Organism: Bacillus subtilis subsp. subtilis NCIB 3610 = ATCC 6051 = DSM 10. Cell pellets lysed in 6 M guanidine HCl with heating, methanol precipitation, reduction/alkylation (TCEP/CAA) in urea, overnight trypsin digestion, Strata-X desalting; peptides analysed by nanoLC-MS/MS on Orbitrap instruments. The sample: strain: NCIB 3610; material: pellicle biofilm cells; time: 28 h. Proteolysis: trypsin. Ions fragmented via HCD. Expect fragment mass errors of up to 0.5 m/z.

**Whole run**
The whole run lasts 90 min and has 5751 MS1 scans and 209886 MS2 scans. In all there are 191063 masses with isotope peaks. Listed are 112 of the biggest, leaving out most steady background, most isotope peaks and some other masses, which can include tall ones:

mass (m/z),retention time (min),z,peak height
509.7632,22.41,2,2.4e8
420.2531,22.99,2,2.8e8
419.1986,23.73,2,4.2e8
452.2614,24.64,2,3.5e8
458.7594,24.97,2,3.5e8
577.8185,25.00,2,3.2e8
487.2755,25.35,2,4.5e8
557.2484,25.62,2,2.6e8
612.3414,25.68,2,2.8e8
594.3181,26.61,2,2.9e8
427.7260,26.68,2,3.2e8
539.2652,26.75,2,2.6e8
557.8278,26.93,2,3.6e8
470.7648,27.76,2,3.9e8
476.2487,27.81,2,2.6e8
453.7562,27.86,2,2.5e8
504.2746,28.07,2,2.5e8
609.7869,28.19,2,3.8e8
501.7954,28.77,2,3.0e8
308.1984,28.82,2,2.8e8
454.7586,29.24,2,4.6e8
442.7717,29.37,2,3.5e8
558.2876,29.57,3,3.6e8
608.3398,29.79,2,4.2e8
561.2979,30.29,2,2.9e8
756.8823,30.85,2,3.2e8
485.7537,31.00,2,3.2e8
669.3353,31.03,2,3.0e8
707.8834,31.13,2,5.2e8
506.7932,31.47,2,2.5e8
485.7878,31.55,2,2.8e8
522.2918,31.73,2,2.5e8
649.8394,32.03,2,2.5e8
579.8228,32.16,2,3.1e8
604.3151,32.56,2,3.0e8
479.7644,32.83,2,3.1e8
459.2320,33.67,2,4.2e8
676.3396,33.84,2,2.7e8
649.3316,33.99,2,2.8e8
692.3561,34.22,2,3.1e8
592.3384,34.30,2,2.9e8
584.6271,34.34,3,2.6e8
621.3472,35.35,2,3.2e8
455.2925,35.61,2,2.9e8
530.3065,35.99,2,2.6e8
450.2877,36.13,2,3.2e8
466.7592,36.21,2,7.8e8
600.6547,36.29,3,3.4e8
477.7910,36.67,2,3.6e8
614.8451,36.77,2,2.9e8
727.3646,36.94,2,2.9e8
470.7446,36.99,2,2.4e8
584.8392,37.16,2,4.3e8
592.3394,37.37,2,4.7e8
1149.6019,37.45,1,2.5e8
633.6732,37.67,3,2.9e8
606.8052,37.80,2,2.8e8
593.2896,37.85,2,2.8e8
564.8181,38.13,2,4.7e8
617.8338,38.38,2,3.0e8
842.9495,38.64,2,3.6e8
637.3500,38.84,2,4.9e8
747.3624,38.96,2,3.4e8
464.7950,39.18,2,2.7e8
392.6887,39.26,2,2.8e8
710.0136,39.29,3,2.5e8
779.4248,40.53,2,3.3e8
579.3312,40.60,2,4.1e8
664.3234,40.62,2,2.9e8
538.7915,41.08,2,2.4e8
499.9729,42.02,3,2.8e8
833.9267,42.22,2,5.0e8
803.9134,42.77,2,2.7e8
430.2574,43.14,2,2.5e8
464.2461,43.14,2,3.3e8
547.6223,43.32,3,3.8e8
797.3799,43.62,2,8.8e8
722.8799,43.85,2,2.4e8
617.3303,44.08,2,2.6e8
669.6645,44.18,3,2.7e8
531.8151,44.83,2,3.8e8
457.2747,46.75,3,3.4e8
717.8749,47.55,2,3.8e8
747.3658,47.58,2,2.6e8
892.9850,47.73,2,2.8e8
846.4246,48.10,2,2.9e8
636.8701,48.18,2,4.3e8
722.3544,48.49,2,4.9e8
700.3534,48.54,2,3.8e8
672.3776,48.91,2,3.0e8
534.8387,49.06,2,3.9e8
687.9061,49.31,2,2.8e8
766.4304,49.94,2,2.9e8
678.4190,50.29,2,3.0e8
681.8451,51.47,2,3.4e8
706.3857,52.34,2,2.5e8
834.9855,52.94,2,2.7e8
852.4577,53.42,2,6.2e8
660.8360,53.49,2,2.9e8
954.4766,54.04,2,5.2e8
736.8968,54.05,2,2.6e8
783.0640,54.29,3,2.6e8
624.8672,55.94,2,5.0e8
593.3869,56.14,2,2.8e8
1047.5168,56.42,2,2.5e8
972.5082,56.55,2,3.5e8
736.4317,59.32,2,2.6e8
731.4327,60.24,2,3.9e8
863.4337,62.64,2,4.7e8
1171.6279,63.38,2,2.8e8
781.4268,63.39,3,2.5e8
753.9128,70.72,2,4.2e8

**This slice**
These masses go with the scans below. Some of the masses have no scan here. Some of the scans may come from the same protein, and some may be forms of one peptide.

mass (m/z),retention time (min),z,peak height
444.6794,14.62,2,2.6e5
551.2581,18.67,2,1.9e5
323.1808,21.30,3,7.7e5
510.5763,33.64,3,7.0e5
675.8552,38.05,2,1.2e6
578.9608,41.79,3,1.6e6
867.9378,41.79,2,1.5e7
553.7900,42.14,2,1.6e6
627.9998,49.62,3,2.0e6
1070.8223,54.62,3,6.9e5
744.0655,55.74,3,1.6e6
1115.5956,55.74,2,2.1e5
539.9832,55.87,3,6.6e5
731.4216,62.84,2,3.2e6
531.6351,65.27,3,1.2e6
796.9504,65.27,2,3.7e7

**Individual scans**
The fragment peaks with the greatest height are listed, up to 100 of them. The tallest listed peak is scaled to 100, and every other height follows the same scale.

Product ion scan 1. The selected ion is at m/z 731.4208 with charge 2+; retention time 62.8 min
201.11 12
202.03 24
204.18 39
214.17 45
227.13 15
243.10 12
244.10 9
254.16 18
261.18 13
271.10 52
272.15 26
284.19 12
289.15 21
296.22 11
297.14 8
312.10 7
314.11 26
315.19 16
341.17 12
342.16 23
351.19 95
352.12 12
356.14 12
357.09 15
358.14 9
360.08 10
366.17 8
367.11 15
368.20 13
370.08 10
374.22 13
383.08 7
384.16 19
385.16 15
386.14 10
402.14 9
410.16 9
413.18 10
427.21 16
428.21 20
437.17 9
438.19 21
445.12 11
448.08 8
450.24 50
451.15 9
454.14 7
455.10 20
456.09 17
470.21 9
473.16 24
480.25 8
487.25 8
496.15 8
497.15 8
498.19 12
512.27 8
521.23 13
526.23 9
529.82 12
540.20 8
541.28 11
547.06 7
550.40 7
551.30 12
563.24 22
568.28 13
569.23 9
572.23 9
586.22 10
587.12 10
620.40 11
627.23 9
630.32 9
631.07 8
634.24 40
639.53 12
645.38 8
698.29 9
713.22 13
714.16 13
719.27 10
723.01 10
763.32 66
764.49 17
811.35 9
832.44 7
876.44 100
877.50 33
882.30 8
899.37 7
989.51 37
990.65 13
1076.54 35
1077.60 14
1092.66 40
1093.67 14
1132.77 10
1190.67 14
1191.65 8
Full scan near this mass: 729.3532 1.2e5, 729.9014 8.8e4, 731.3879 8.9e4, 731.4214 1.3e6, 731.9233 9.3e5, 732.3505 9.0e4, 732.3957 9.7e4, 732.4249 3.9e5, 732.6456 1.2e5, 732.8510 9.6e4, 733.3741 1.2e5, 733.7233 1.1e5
Peptide call: LASNSLLEALVFGK
Confidence in the match: 0.99
Source protein: L-aspartate oxidase (nadB, P38032)
What each peak is: 204.18: y2, 254.16: b3-H2O, 351.19: y3, 352.12: y3 isotope, 386.14: b4, 445.12: a5, 450.24: y4, 451.15: y4 isotope, 455.10: b5-H2O, 473.16: b5, 563.24: y5, 568.28: b6-H2O, 586.22: b6, 634.24: y6, 639.53: y12 2+, 763.32: y7, 764.49: y7 isotope, 811.35: b8-NH3, 876.44: y8, 877.50: y8 isotope, 899.37: b9, 989.51: y9, 990.65: y9 isotope, 1076.54: y10, 1077.60: y10 isotope, 1190.67: y11, 1191.65: y11 isotope

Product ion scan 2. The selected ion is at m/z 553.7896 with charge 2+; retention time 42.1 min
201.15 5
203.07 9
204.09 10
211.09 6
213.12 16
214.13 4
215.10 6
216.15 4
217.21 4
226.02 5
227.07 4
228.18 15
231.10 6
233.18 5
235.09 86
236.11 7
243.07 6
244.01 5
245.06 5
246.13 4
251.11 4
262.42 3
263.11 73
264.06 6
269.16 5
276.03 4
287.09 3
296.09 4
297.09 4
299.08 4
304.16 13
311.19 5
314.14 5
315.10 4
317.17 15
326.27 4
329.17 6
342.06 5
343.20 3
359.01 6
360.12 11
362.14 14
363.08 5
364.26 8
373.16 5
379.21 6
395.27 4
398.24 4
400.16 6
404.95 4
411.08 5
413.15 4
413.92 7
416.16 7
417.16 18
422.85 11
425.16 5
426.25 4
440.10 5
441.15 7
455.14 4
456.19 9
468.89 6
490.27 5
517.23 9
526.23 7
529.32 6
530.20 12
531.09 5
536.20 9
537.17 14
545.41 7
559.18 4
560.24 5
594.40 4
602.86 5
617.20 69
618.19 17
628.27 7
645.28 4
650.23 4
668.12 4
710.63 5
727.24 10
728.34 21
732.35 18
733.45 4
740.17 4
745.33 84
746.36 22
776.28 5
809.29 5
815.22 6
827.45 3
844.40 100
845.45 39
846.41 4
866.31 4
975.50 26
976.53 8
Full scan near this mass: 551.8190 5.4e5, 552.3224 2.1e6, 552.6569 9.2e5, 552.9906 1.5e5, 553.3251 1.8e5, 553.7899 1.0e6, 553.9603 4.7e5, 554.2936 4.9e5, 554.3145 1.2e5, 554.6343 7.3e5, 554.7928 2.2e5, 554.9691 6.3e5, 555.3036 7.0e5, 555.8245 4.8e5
Peptide call: MMVQSLLER
Confidence in the match: 0.99
Source protein: L-aspartate oxidase (nadB, P38032)
What each peak is: 235.09: a2, 245.06: b2-H2O, 263.11: b2, 287.09: y2-NH3, 304.16: y2, 362.14: b3, 364.26: y6-H2O 2+, 400.16: y3-NH3, 417.16: y3, 422.85: y7 2+, 490.27: b4, 530.20: y4, 531.09: y4 isotope, 559.18: b5-H2O, 560.24: b5-NH3, 617.20: y5, 618.19: y5 isotope, 727.24: y6-H2O, 728.34: y6-NH3, 745.33: y6, 746.36: y6 isotope, 844.40: y7, 845.45: y7 isotope, 975.50: y8, 976.53: y8 isotope

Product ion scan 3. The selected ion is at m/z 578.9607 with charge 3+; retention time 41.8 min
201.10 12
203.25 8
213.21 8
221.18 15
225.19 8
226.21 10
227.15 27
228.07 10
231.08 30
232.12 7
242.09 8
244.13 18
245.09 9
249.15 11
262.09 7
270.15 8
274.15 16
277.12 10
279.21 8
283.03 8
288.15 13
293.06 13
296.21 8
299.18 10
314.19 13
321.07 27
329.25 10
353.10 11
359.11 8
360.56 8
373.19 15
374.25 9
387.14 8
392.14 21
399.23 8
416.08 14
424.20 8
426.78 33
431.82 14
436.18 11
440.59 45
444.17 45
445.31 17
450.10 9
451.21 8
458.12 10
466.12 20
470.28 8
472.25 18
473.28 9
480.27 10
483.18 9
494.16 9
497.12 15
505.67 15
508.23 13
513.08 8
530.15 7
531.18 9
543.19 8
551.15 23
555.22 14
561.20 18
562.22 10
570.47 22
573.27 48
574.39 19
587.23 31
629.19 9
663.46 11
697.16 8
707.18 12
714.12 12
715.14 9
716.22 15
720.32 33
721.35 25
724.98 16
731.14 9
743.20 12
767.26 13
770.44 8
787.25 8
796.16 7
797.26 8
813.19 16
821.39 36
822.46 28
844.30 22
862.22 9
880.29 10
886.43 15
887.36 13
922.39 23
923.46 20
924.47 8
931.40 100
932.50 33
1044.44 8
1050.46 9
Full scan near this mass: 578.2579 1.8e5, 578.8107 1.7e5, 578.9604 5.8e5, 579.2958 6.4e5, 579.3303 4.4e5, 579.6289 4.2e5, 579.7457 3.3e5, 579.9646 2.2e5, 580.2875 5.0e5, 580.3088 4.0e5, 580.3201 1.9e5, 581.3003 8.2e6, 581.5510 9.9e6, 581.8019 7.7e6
Peptide call: AINEDGNVTTFEAVVR
Confidence in the match: 0.99
Source protein: Aconitate hydratase A (citB, P09339)
What each peak is: 274.15: y2, 299.18: b3, 360.56: y6 2+, 373.19: y3, 444.17: y4, 445.31: y4 isotope, 508.23: b10 2+, 543.19: b5, 555.22: y5-H2O, 573.27: y5, 574.39: y5 isotope, 697.16: b7-NH3, 720.32: y6, 821.39: y7, 922.39: y8

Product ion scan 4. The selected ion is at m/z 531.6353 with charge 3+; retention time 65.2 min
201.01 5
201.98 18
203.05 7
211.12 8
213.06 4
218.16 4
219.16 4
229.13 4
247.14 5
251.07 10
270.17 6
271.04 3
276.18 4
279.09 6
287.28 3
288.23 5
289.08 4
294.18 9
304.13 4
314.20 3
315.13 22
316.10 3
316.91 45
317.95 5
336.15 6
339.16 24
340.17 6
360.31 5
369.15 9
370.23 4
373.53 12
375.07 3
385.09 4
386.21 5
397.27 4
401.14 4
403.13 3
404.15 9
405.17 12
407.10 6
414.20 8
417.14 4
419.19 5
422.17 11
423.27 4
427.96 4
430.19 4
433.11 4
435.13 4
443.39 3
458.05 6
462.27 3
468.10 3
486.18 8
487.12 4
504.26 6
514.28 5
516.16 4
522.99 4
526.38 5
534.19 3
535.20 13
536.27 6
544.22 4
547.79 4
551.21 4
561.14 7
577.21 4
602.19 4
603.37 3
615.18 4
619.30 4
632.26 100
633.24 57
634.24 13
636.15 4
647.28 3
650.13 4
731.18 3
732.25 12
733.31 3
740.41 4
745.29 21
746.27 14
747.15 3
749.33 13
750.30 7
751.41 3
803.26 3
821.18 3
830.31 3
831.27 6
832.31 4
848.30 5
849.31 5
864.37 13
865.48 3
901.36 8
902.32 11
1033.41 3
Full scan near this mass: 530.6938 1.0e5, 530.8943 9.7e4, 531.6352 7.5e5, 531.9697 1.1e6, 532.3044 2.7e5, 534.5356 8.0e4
Peptide call: SNLVFMGVLPLQFK
Confidence in the match: 0.99
Source protein: Aconitate hydratase A (citB, P09339)
What each peak is: 201.98: b2, 294.18: y2, 315.13: b3, 316.91: y5 2+, 404.15: y3-H2O, 405.17: y3-NH3, 414.20: b4, 422.17: y3, 423.27: y3 isotope, 535.20: y4, 536.27: y4 isotope, 544.22: b5-NH3, 561.14: b5, 632.26: y5, 732.25: b7-NH3, 733.31: b7-NH3 isotope, 745.29: y6, 749.33: b7, 750.30: b7 isotope, 848.30: b8

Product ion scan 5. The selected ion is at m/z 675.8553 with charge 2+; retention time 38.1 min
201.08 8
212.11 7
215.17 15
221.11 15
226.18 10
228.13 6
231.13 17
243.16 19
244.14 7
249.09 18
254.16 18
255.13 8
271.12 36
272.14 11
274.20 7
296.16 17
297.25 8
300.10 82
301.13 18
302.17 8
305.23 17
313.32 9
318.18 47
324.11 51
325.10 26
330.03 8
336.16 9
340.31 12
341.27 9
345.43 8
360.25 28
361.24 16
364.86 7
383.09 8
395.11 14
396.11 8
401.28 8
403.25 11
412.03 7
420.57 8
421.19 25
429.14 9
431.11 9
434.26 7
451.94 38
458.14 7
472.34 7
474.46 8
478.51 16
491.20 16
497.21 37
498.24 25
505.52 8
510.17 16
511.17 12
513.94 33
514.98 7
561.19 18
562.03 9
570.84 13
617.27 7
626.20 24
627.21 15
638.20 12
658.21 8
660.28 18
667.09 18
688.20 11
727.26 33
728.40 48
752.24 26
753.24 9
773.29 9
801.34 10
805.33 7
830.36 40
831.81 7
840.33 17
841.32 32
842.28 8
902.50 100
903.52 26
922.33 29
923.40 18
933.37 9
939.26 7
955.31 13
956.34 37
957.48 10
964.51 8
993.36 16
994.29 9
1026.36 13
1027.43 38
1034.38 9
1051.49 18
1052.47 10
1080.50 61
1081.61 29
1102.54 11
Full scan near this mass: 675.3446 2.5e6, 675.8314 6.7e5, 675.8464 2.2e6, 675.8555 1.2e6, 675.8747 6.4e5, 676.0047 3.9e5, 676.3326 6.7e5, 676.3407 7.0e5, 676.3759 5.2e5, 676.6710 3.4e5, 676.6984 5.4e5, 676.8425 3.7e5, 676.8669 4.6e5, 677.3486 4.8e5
Peptide call: NGVSYGLVSEAVR
Confidence in the match: 0.90
Source protein: L-aspartate oxidase (nadB, P38032)
What each peak is: 243.16: a3, 254.16: b3-NH3, 271.12: b3, 274.20: y2, 330.03: a4, 474.46: y4, 497.21: y9 2+, 561.19: y5 or b6-NH3, 660.28: y6, 667.09: precursor-H2O 2+, 773.29: y7 or b8-NH3, 830.36: y8, 993.36: y9, 994.29: y9 isotope, 1080.50: y10, 1081.61: y10 isotope

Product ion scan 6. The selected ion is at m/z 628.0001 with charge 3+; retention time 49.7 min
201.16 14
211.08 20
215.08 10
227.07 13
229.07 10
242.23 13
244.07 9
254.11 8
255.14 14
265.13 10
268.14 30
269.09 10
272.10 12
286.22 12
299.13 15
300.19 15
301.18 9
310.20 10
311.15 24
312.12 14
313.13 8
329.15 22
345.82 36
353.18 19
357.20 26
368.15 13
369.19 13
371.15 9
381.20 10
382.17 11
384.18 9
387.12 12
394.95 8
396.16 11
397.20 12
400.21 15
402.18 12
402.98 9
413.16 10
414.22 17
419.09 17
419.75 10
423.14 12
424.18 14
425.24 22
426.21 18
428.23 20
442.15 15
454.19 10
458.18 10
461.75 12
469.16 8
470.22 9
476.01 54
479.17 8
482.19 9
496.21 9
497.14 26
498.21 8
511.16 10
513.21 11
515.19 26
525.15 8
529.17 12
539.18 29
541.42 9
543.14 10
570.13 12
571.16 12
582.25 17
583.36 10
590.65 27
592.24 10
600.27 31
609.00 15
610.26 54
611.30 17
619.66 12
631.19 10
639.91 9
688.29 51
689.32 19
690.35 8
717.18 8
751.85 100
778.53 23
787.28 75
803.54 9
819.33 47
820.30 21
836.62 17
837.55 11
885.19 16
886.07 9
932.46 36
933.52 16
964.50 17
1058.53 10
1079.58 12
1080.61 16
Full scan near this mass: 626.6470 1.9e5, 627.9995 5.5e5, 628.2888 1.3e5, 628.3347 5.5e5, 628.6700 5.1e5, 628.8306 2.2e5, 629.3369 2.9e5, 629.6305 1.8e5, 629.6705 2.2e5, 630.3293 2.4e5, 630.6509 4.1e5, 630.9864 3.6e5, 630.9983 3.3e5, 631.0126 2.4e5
Peptide call: IPVAPGMHFLMGGVSVNR
Confidence in the match: 0.99
Source protein: L-aspartate oxidase (nadB, P38032)
What each peak is: 211.08: b2, 310.20: b3, 381.20: b4, 476.01: b9 2+, 525.15: y15 3+, 609.00: y11 2+, 631.19: y6, 688.29: y7, 689.32: y7 isotope, 751.85: y14 2+, 787.28: y15 2+, 819.33: y8, 820.30: y8 isotope, 836.62: y16 2+, 885.19: y17 2+, 932.46: y9, 933.52: y9 isotope, 1079.58: y10

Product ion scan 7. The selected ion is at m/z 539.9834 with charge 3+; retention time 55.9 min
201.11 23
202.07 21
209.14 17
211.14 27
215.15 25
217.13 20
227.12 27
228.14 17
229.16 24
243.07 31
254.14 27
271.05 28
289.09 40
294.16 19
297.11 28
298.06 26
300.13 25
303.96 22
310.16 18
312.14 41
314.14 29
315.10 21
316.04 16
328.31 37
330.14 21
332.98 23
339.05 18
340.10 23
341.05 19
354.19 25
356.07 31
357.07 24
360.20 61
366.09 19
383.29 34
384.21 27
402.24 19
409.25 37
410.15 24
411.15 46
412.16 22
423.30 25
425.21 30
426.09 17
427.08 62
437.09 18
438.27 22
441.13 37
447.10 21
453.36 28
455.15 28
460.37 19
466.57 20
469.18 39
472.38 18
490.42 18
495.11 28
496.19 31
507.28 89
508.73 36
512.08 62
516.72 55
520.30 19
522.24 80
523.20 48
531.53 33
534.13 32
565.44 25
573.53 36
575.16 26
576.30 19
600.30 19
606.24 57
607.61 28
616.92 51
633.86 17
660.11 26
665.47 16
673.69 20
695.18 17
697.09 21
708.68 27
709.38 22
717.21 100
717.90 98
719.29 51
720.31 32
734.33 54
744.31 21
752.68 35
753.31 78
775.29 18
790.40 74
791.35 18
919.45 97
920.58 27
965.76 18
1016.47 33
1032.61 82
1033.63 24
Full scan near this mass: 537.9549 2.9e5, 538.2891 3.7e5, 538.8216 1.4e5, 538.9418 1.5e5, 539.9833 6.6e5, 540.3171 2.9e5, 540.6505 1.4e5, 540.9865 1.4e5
Compared with scan 1, the neutral mass is about 156.10 Da heavier. Shifted by that mass: scan 1's y2 to 360.20 (y3 here), y3 to 507.28 (y4 here), y4 to 606.24 (y5 here), y5 to 719.29 (y6 here), y6 to 790.40 (y7 here).
Peptide call: LASNSLLEALVFGKR
Confidence in the match: 0.99
Source protein: L-aspartate oxidase (nadB, P38032)
What each peak is: 254.14: y4 2+ or b3-H2O, 360.20: y3, 455.15: b5-H2O, 460.37: y8 2+, 507.28: y4, 516.72: y9 2+, 534.13: precursor-H2O 3+, 573.53: y10 2+, 606.24: y5, 616.92: y11 2+, 717.21: y13 2+, 719.29: y6, 753.31: y14 2+, 790.40: y7, 791.35: y7 isotope, 919.45: y8, 920.58: y8 isotope, 1032.61: y9, 1033.63: y9 isotope

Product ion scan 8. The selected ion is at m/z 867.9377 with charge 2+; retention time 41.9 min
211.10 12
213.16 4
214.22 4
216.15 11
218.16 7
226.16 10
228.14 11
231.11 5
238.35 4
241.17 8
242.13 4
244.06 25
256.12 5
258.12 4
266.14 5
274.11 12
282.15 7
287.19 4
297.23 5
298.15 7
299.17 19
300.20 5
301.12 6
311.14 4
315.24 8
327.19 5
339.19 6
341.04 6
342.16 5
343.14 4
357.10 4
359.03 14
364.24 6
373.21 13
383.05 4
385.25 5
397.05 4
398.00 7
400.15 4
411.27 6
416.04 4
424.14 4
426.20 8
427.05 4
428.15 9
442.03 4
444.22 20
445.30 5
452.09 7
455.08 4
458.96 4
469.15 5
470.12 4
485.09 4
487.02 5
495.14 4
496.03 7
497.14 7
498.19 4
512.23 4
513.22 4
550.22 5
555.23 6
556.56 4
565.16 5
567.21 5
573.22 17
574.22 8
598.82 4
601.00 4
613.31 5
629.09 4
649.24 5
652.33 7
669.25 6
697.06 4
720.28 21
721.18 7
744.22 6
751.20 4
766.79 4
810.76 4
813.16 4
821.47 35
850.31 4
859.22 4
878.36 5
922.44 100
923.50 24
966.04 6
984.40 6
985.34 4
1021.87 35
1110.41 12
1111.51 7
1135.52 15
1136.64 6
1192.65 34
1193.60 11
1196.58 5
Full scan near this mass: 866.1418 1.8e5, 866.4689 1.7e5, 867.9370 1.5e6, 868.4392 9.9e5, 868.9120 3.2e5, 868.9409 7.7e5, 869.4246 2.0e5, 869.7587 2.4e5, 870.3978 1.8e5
Same neutral mass as scan 3, at another charge and at about the same time. Shared peaks include that scan's b3, y2, y3, y4, y5, y6, y7 and y8.
Peptide call: AINEDGNVTTFEAVVR
Confidence in the match: 0.99
Source protein: Aconitate hydratase A (citB, P09339)
What each peak is: 256.12: y2-H2O, 274.11: y2, 282.15: b3-NH3, 299.17: b3, 373.21: y3, 400.15: a4, 426.20: y4-H2O, 428.15: b4, 444.22: y4, 445.30: y4 isotope, 555.23: y5-H2O, 573.22: y5, 574.22: y5 isotope, 720.28: y6, 721.18: y6 isotope, 821.47: y7, 922.44: y8, 923.50: y8 isotope, 1135.52: y10, 1136.64: y10 isotope, 1192.65: y11, 1193.60: y11 isotope

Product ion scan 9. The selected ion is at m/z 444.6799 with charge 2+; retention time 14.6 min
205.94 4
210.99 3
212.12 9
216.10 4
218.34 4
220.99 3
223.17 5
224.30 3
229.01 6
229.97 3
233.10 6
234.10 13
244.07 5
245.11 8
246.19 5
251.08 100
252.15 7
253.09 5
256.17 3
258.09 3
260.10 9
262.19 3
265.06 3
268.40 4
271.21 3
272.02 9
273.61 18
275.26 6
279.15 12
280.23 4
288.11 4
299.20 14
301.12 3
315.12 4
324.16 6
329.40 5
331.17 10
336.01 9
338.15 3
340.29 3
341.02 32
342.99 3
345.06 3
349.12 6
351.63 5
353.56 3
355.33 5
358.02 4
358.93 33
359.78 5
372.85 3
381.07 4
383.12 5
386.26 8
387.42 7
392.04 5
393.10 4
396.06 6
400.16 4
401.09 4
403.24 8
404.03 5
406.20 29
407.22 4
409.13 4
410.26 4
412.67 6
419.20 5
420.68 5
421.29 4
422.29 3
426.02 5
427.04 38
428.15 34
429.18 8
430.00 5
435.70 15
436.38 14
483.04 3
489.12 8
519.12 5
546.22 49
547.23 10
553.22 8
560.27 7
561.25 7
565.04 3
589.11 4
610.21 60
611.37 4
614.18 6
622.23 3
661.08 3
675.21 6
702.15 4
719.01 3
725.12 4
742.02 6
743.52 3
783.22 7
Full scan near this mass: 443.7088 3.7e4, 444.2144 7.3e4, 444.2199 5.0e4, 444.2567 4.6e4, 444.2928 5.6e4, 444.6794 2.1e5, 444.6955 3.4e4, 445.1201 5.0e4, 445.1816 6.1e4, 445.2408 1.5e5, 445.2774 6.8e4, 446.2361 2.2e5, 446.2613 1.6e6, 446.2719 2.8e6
Peptide call: DYGM(+15.99)GSSR
Confidence in the match: 0.98
Source protein: Aconitate hydratase A (citB, P09339)
What each peak is: 245.11: y2-NH3, 251.08: a2, 262.19: y2, 279.15: b2, 331.17: y3-H2O, 336.01: b3, 349.12: y3, 406.20: y4, 407.22: y4 isotope, 435.70: precursor-H2O 2+, 483.04: b4, 553.22: y5, 610.21: y6, 611.37: y6 isotope

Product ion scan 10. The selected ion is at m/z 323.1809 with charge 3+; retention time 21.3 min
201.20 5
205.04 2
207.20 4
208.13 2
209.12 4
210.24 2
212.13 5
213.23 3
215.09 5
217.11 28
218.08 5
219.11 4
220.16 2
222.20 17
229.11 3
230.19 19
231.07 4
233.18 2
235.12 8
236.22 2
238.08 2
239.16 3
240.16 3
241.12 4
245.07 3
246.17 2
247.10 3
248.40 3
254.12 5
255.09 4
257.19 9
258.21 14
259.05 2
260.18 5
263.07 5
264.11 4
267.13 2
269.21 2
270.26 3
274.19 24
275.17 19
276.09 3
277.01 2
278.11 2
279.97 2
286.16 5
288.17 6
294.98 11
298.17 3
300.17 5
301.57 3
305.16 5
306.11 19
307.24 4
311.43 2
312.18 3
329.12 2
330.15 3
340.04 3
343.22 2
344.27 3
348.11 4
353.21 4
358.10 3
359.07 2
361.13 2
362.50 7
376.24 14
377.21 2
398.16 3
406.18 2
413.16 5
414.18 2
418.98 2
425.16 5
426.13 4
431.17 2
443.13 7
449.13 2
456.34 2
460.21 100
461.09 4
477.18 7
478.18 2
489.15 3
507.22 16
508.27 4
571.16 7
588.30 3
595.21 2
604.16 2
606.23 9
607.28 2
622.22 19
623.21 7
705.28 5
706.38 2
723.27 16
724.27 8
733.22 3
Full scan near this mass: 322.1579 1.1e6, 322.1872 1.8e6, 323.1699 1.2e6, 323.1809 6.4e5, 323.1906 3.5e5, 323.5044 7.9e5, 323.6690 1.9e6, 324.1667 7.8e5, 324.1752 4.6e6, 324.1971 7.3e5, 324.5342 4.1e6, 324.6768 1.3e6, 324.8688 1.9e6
Peptide call: unassigned

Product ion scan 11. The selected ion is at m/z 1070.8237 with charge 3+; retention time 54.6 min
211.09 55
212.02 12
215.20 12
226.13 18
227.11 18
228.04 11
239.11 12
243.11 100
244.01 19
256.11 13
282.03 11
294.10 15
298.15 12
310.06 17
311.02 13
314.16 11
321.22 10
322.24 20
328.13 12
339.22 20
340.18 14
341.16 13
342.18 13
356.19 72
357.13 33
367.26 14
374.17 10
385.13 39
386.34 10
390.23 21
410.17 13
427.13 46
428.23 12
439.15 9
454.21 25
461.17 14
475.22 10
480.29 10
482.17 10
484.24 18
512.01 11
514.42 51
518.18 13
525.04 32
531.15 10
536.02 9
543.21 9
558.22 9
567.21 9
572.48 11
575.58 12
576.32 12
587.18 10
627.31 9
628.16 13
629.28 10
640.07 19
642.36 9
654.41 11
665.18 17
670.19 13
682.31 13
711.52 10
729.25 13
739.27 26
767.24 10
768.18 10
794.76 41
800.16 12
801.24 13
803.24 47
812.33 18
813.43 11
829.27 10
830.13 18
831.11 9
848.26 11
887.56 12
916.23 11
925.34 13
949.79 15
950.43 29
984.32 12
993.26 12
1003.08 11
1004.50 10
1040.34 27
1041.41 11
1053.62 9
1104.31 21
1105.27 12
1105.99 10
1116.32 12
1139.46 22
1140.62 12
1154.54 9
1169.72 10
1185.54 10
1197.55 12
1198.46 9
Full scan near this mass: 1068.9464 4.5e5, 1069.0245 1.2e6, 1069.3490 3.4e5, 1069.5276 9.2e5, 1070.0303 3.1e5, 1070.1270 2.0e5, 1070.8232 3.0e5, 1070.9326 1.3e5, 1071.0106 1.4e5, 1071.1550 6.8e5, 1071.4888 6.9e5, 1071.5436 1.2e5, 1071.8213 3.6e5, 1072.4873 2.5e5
Peptide call: NQIAPGTEGGFTTYWPTGEVTSIYDAC(+57.02)M(+15.99)K
Confidence in the match: 0.99
Source protein: Aconitate hydratase A (citB, P09339)
What each peak is: 243.11: b2, 294.10: y2, 328.13: a3, 356.19: b3, 410.17: b4-NH3, 427.13: b4, 428.23: b4 isotope, 454.21: y3, 525.04: y4, 640.07: y5, 682.31: b7, 794.76: y14 2+, 803.24: y6, 812.33: b15 2+, 887.56: y15 2+, 916.23: y7, 925.34: b10, 1004.50: b19 2+, 1104.31: y9, 1105.27: y9 isotope

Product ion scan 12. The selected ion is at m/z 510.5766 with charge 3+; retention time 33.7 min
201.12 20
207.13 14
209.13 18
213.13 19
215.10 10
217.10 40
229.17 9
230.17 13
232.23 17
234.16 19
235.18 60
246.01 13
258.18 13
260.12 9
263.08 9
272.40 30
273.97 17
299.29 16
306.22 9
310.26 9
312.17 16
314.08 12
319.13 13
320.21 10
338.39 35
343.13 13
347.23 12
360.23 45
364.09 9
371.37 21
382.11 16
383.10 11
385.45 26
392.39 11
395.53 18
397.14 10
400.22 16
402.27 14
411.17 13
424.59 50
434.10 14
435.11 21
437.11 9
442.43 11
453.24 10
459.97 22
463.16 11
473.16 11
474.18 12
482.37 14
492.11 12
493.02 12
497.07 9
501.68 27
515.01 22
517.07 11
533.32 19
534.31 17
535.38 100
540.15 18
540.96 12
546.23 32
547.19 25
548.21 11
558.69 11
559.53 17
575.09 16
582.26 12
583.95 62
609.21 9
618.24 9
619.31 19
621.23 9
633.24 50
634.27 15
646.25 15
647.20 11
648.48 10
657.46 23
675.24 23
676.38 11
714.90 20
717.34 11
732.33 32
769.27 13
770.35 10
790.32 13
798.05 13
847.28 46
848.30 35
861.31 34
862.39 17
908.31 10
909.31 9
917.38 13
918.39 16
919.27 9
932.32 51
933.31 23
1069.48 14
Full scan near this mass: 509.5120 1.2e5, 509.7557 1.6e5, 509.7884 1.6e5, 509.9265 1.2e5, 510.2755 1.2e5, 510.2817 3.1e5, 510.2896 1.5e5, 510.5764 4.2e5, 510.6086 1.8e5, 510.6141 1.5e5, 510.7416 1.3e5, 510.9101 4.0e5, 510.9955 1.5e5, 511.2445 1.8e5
Peptide call: TDFPHAEVSWQGR
Confidence in the match: 0.99
Source protein: L-aspartate oxidase (nadB, P38032)
What each peak is: 217.10: b2, 232.23: y2, 360.23: y3, 364.09: b3, 535.38: y9 2+, 546.23: y4, 583.95: y10 2+, 633.24: y5, 634.27: y5 isotope, 657.46: y11 2+, 714.90: y12 2+, 732.33: y6, 861.31: y7, 862.39: y7 isotope, 932.32: y8, 933.31: y8 isotope, 1069.48: y9

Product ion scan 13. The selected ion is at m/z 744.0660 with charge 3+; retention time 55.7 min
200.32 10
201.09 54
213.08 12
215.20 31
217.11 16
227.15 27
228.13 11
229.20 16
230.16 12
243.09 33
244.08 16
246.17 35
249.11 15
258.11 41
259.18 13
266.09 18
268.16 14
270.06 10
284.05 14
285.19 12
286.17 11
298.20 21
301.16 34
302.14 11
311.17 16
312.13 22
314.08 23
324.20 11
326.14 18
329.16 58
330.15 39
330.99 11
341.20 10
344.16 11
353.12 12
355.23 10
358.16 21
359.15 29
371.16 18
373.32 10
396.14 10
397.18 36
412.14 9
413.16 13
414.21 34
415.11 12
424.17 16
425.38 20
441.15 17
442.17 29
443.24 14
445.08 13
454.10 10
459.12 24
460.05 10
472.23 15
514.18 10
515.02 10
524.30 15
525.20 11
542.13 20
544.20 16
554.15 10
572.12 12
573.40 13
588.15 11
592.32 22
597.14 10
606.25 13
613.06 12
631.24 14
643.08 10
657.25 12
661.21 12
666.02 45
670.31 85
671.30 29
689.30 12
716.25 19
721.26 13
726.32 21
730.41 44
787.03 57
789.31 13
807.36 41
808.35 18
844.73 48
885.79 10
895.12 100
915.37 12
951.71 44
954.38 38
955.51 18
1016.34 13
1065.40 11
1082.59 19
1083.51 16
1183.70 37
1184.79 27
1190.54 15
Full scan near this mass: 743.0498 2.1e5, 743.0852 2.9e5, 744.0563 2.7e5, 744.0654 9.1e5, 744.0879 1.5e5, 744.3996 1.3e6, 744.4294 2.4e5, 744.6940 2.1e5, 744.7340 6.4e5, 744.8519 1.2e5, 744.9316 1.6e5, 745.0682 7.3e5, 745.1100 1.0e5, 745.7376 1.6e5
Peptide call: AGAELTDLEFTQFHPTLLVK
Confidence in the match: 0.99
Source protein: L-aspartate oxidase (nadB, P38032)
What each peak is: 246.17: y2, 329.16: b4, 341.20: y3-H2O, 359.15: y3, 424.17: b5-H2O, 442.17: b5, 472.23: y4, 524.30: b10 2+, 573.40: y5, 592.32: y10 2+, 666.02: y11 2+, 670.31: y6, 671.30: y6 isotope, 730.41: y12 2+, 787.03: y13 2+, 807.36: y7, 808.35: y7 isotope, 844.73: y14 2+, 895.12: y15 2+, 951.71: y16 2+, 954.38: y8, 955.51: y8 isotope, 1082.59: y9, 1083.51: y9 isotope, 1183.70: y10, 1184.79: y10 isotope

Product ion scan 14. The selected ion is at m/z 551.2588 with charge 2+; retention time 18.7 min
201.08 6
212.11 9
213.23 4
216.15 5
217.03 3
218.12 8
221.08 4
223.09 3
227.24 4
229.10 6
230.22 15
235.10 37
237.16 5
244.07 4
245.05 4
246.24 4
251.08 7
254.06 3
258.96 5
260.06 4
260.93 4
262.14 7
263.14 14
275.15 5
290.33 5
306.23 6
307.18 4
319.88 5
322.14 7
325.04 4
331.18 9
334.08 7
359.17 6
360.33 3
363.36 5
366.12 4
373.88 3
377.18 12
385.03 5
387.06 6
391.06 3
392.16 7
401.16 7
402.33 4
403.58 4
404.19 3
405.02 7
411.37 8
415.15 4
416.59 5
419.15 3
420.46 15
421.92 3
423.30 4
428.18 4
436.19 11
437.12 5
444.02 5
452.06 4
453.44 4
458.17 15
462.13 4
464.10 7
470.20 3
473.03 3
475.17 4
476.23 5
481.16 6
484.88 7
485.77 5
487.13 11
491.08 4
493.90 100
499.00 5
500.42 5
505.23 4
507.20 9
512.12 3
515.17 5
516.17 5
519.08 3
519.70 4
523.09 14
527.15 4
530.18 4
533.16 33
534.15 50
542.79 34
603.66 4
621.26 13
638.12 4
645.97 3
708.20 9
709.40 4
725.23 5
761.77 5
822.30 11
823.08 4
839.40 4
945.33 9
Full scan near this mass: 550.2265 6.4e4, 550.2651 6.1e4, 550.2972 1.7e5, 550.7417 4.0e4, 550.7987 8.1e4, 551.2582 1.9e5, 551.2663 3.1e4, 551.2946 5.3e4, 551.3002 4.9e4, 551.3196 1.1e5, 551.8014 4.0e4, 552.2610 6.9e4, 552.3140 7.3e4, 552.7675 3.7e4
Peptide call: DFNSYGSRR
Confidence in the match: 0.99
Source protein: Aconitate hydratase A (citB, P09339)
What each peak is: 235.10: a2, 245.05: b2-H2O, 263.14: b2, 331.18: y2, 359.17: b3-H2O, 377.18: b3, 411.37: y7-H2O 2+, 420.46: y7 2+, 436.19: a4, 458.17: y4-NH3, 493.90: y8 2+, 621.26: y5-NH3, 822.30: y7-NH3, 839.40: y7

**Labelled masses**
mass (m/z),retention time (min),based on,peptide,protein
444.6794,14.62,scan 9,DYGM(+15.99)GSSR,citB
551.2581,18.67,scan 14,DFNSYGSRR,citB
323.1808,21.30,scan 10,unlabelled,-
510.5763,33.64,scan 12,TDFPHAEVSWQGR,nadB
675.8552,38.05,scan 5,NGVSYGLVSEAVR,nadB
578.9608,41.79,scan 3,AINEDGNVTTFEAVVR,citB
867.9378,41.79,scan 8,AINEDGNVTTFEAVVR,citB
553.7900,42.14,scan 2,MMVQSLLER,nadB
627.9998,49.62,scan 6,IPVAPGMHFLMGGVSVNR,nadB
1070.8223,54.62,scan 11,NQIAPGTEGGFTTYWPTGEVTSIYDAC(+57.02)M(+15.99)K,citB
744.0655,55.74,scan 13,AGAELTDLEFTQFHPTLLVK,nadB
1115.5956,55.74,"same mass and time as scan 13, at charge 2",AGAELTDLEFTQFHPTLLVK,nadB
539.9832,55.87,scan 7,LASNSLLEALVFGKR,nadB
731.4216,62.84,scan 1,LASNSLLEALVFGK,nadB
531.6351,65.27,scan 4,SNLVFMGVLPLQFK,citB
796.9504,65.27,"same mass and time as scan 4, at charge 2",SNLVFMGVLPLQFK,citB

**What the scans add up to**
- Scans 1, 2, 5, 6, 7, 12 and 13: 7 peptides of L-aspartate oxidase (nadB, P38032). These scans cover residues 87-95, 213-245, 322-339, 365-379 and 485-497 of its 531 residues.
- Scans 3, 4, 8, 9, 11 and 14: 5 peptides of Aconitate hydratase A (citB, P09339). These scans cover residues 718-726, 744-772, 787-794, 820-833 and 867-882 of its 909 residues.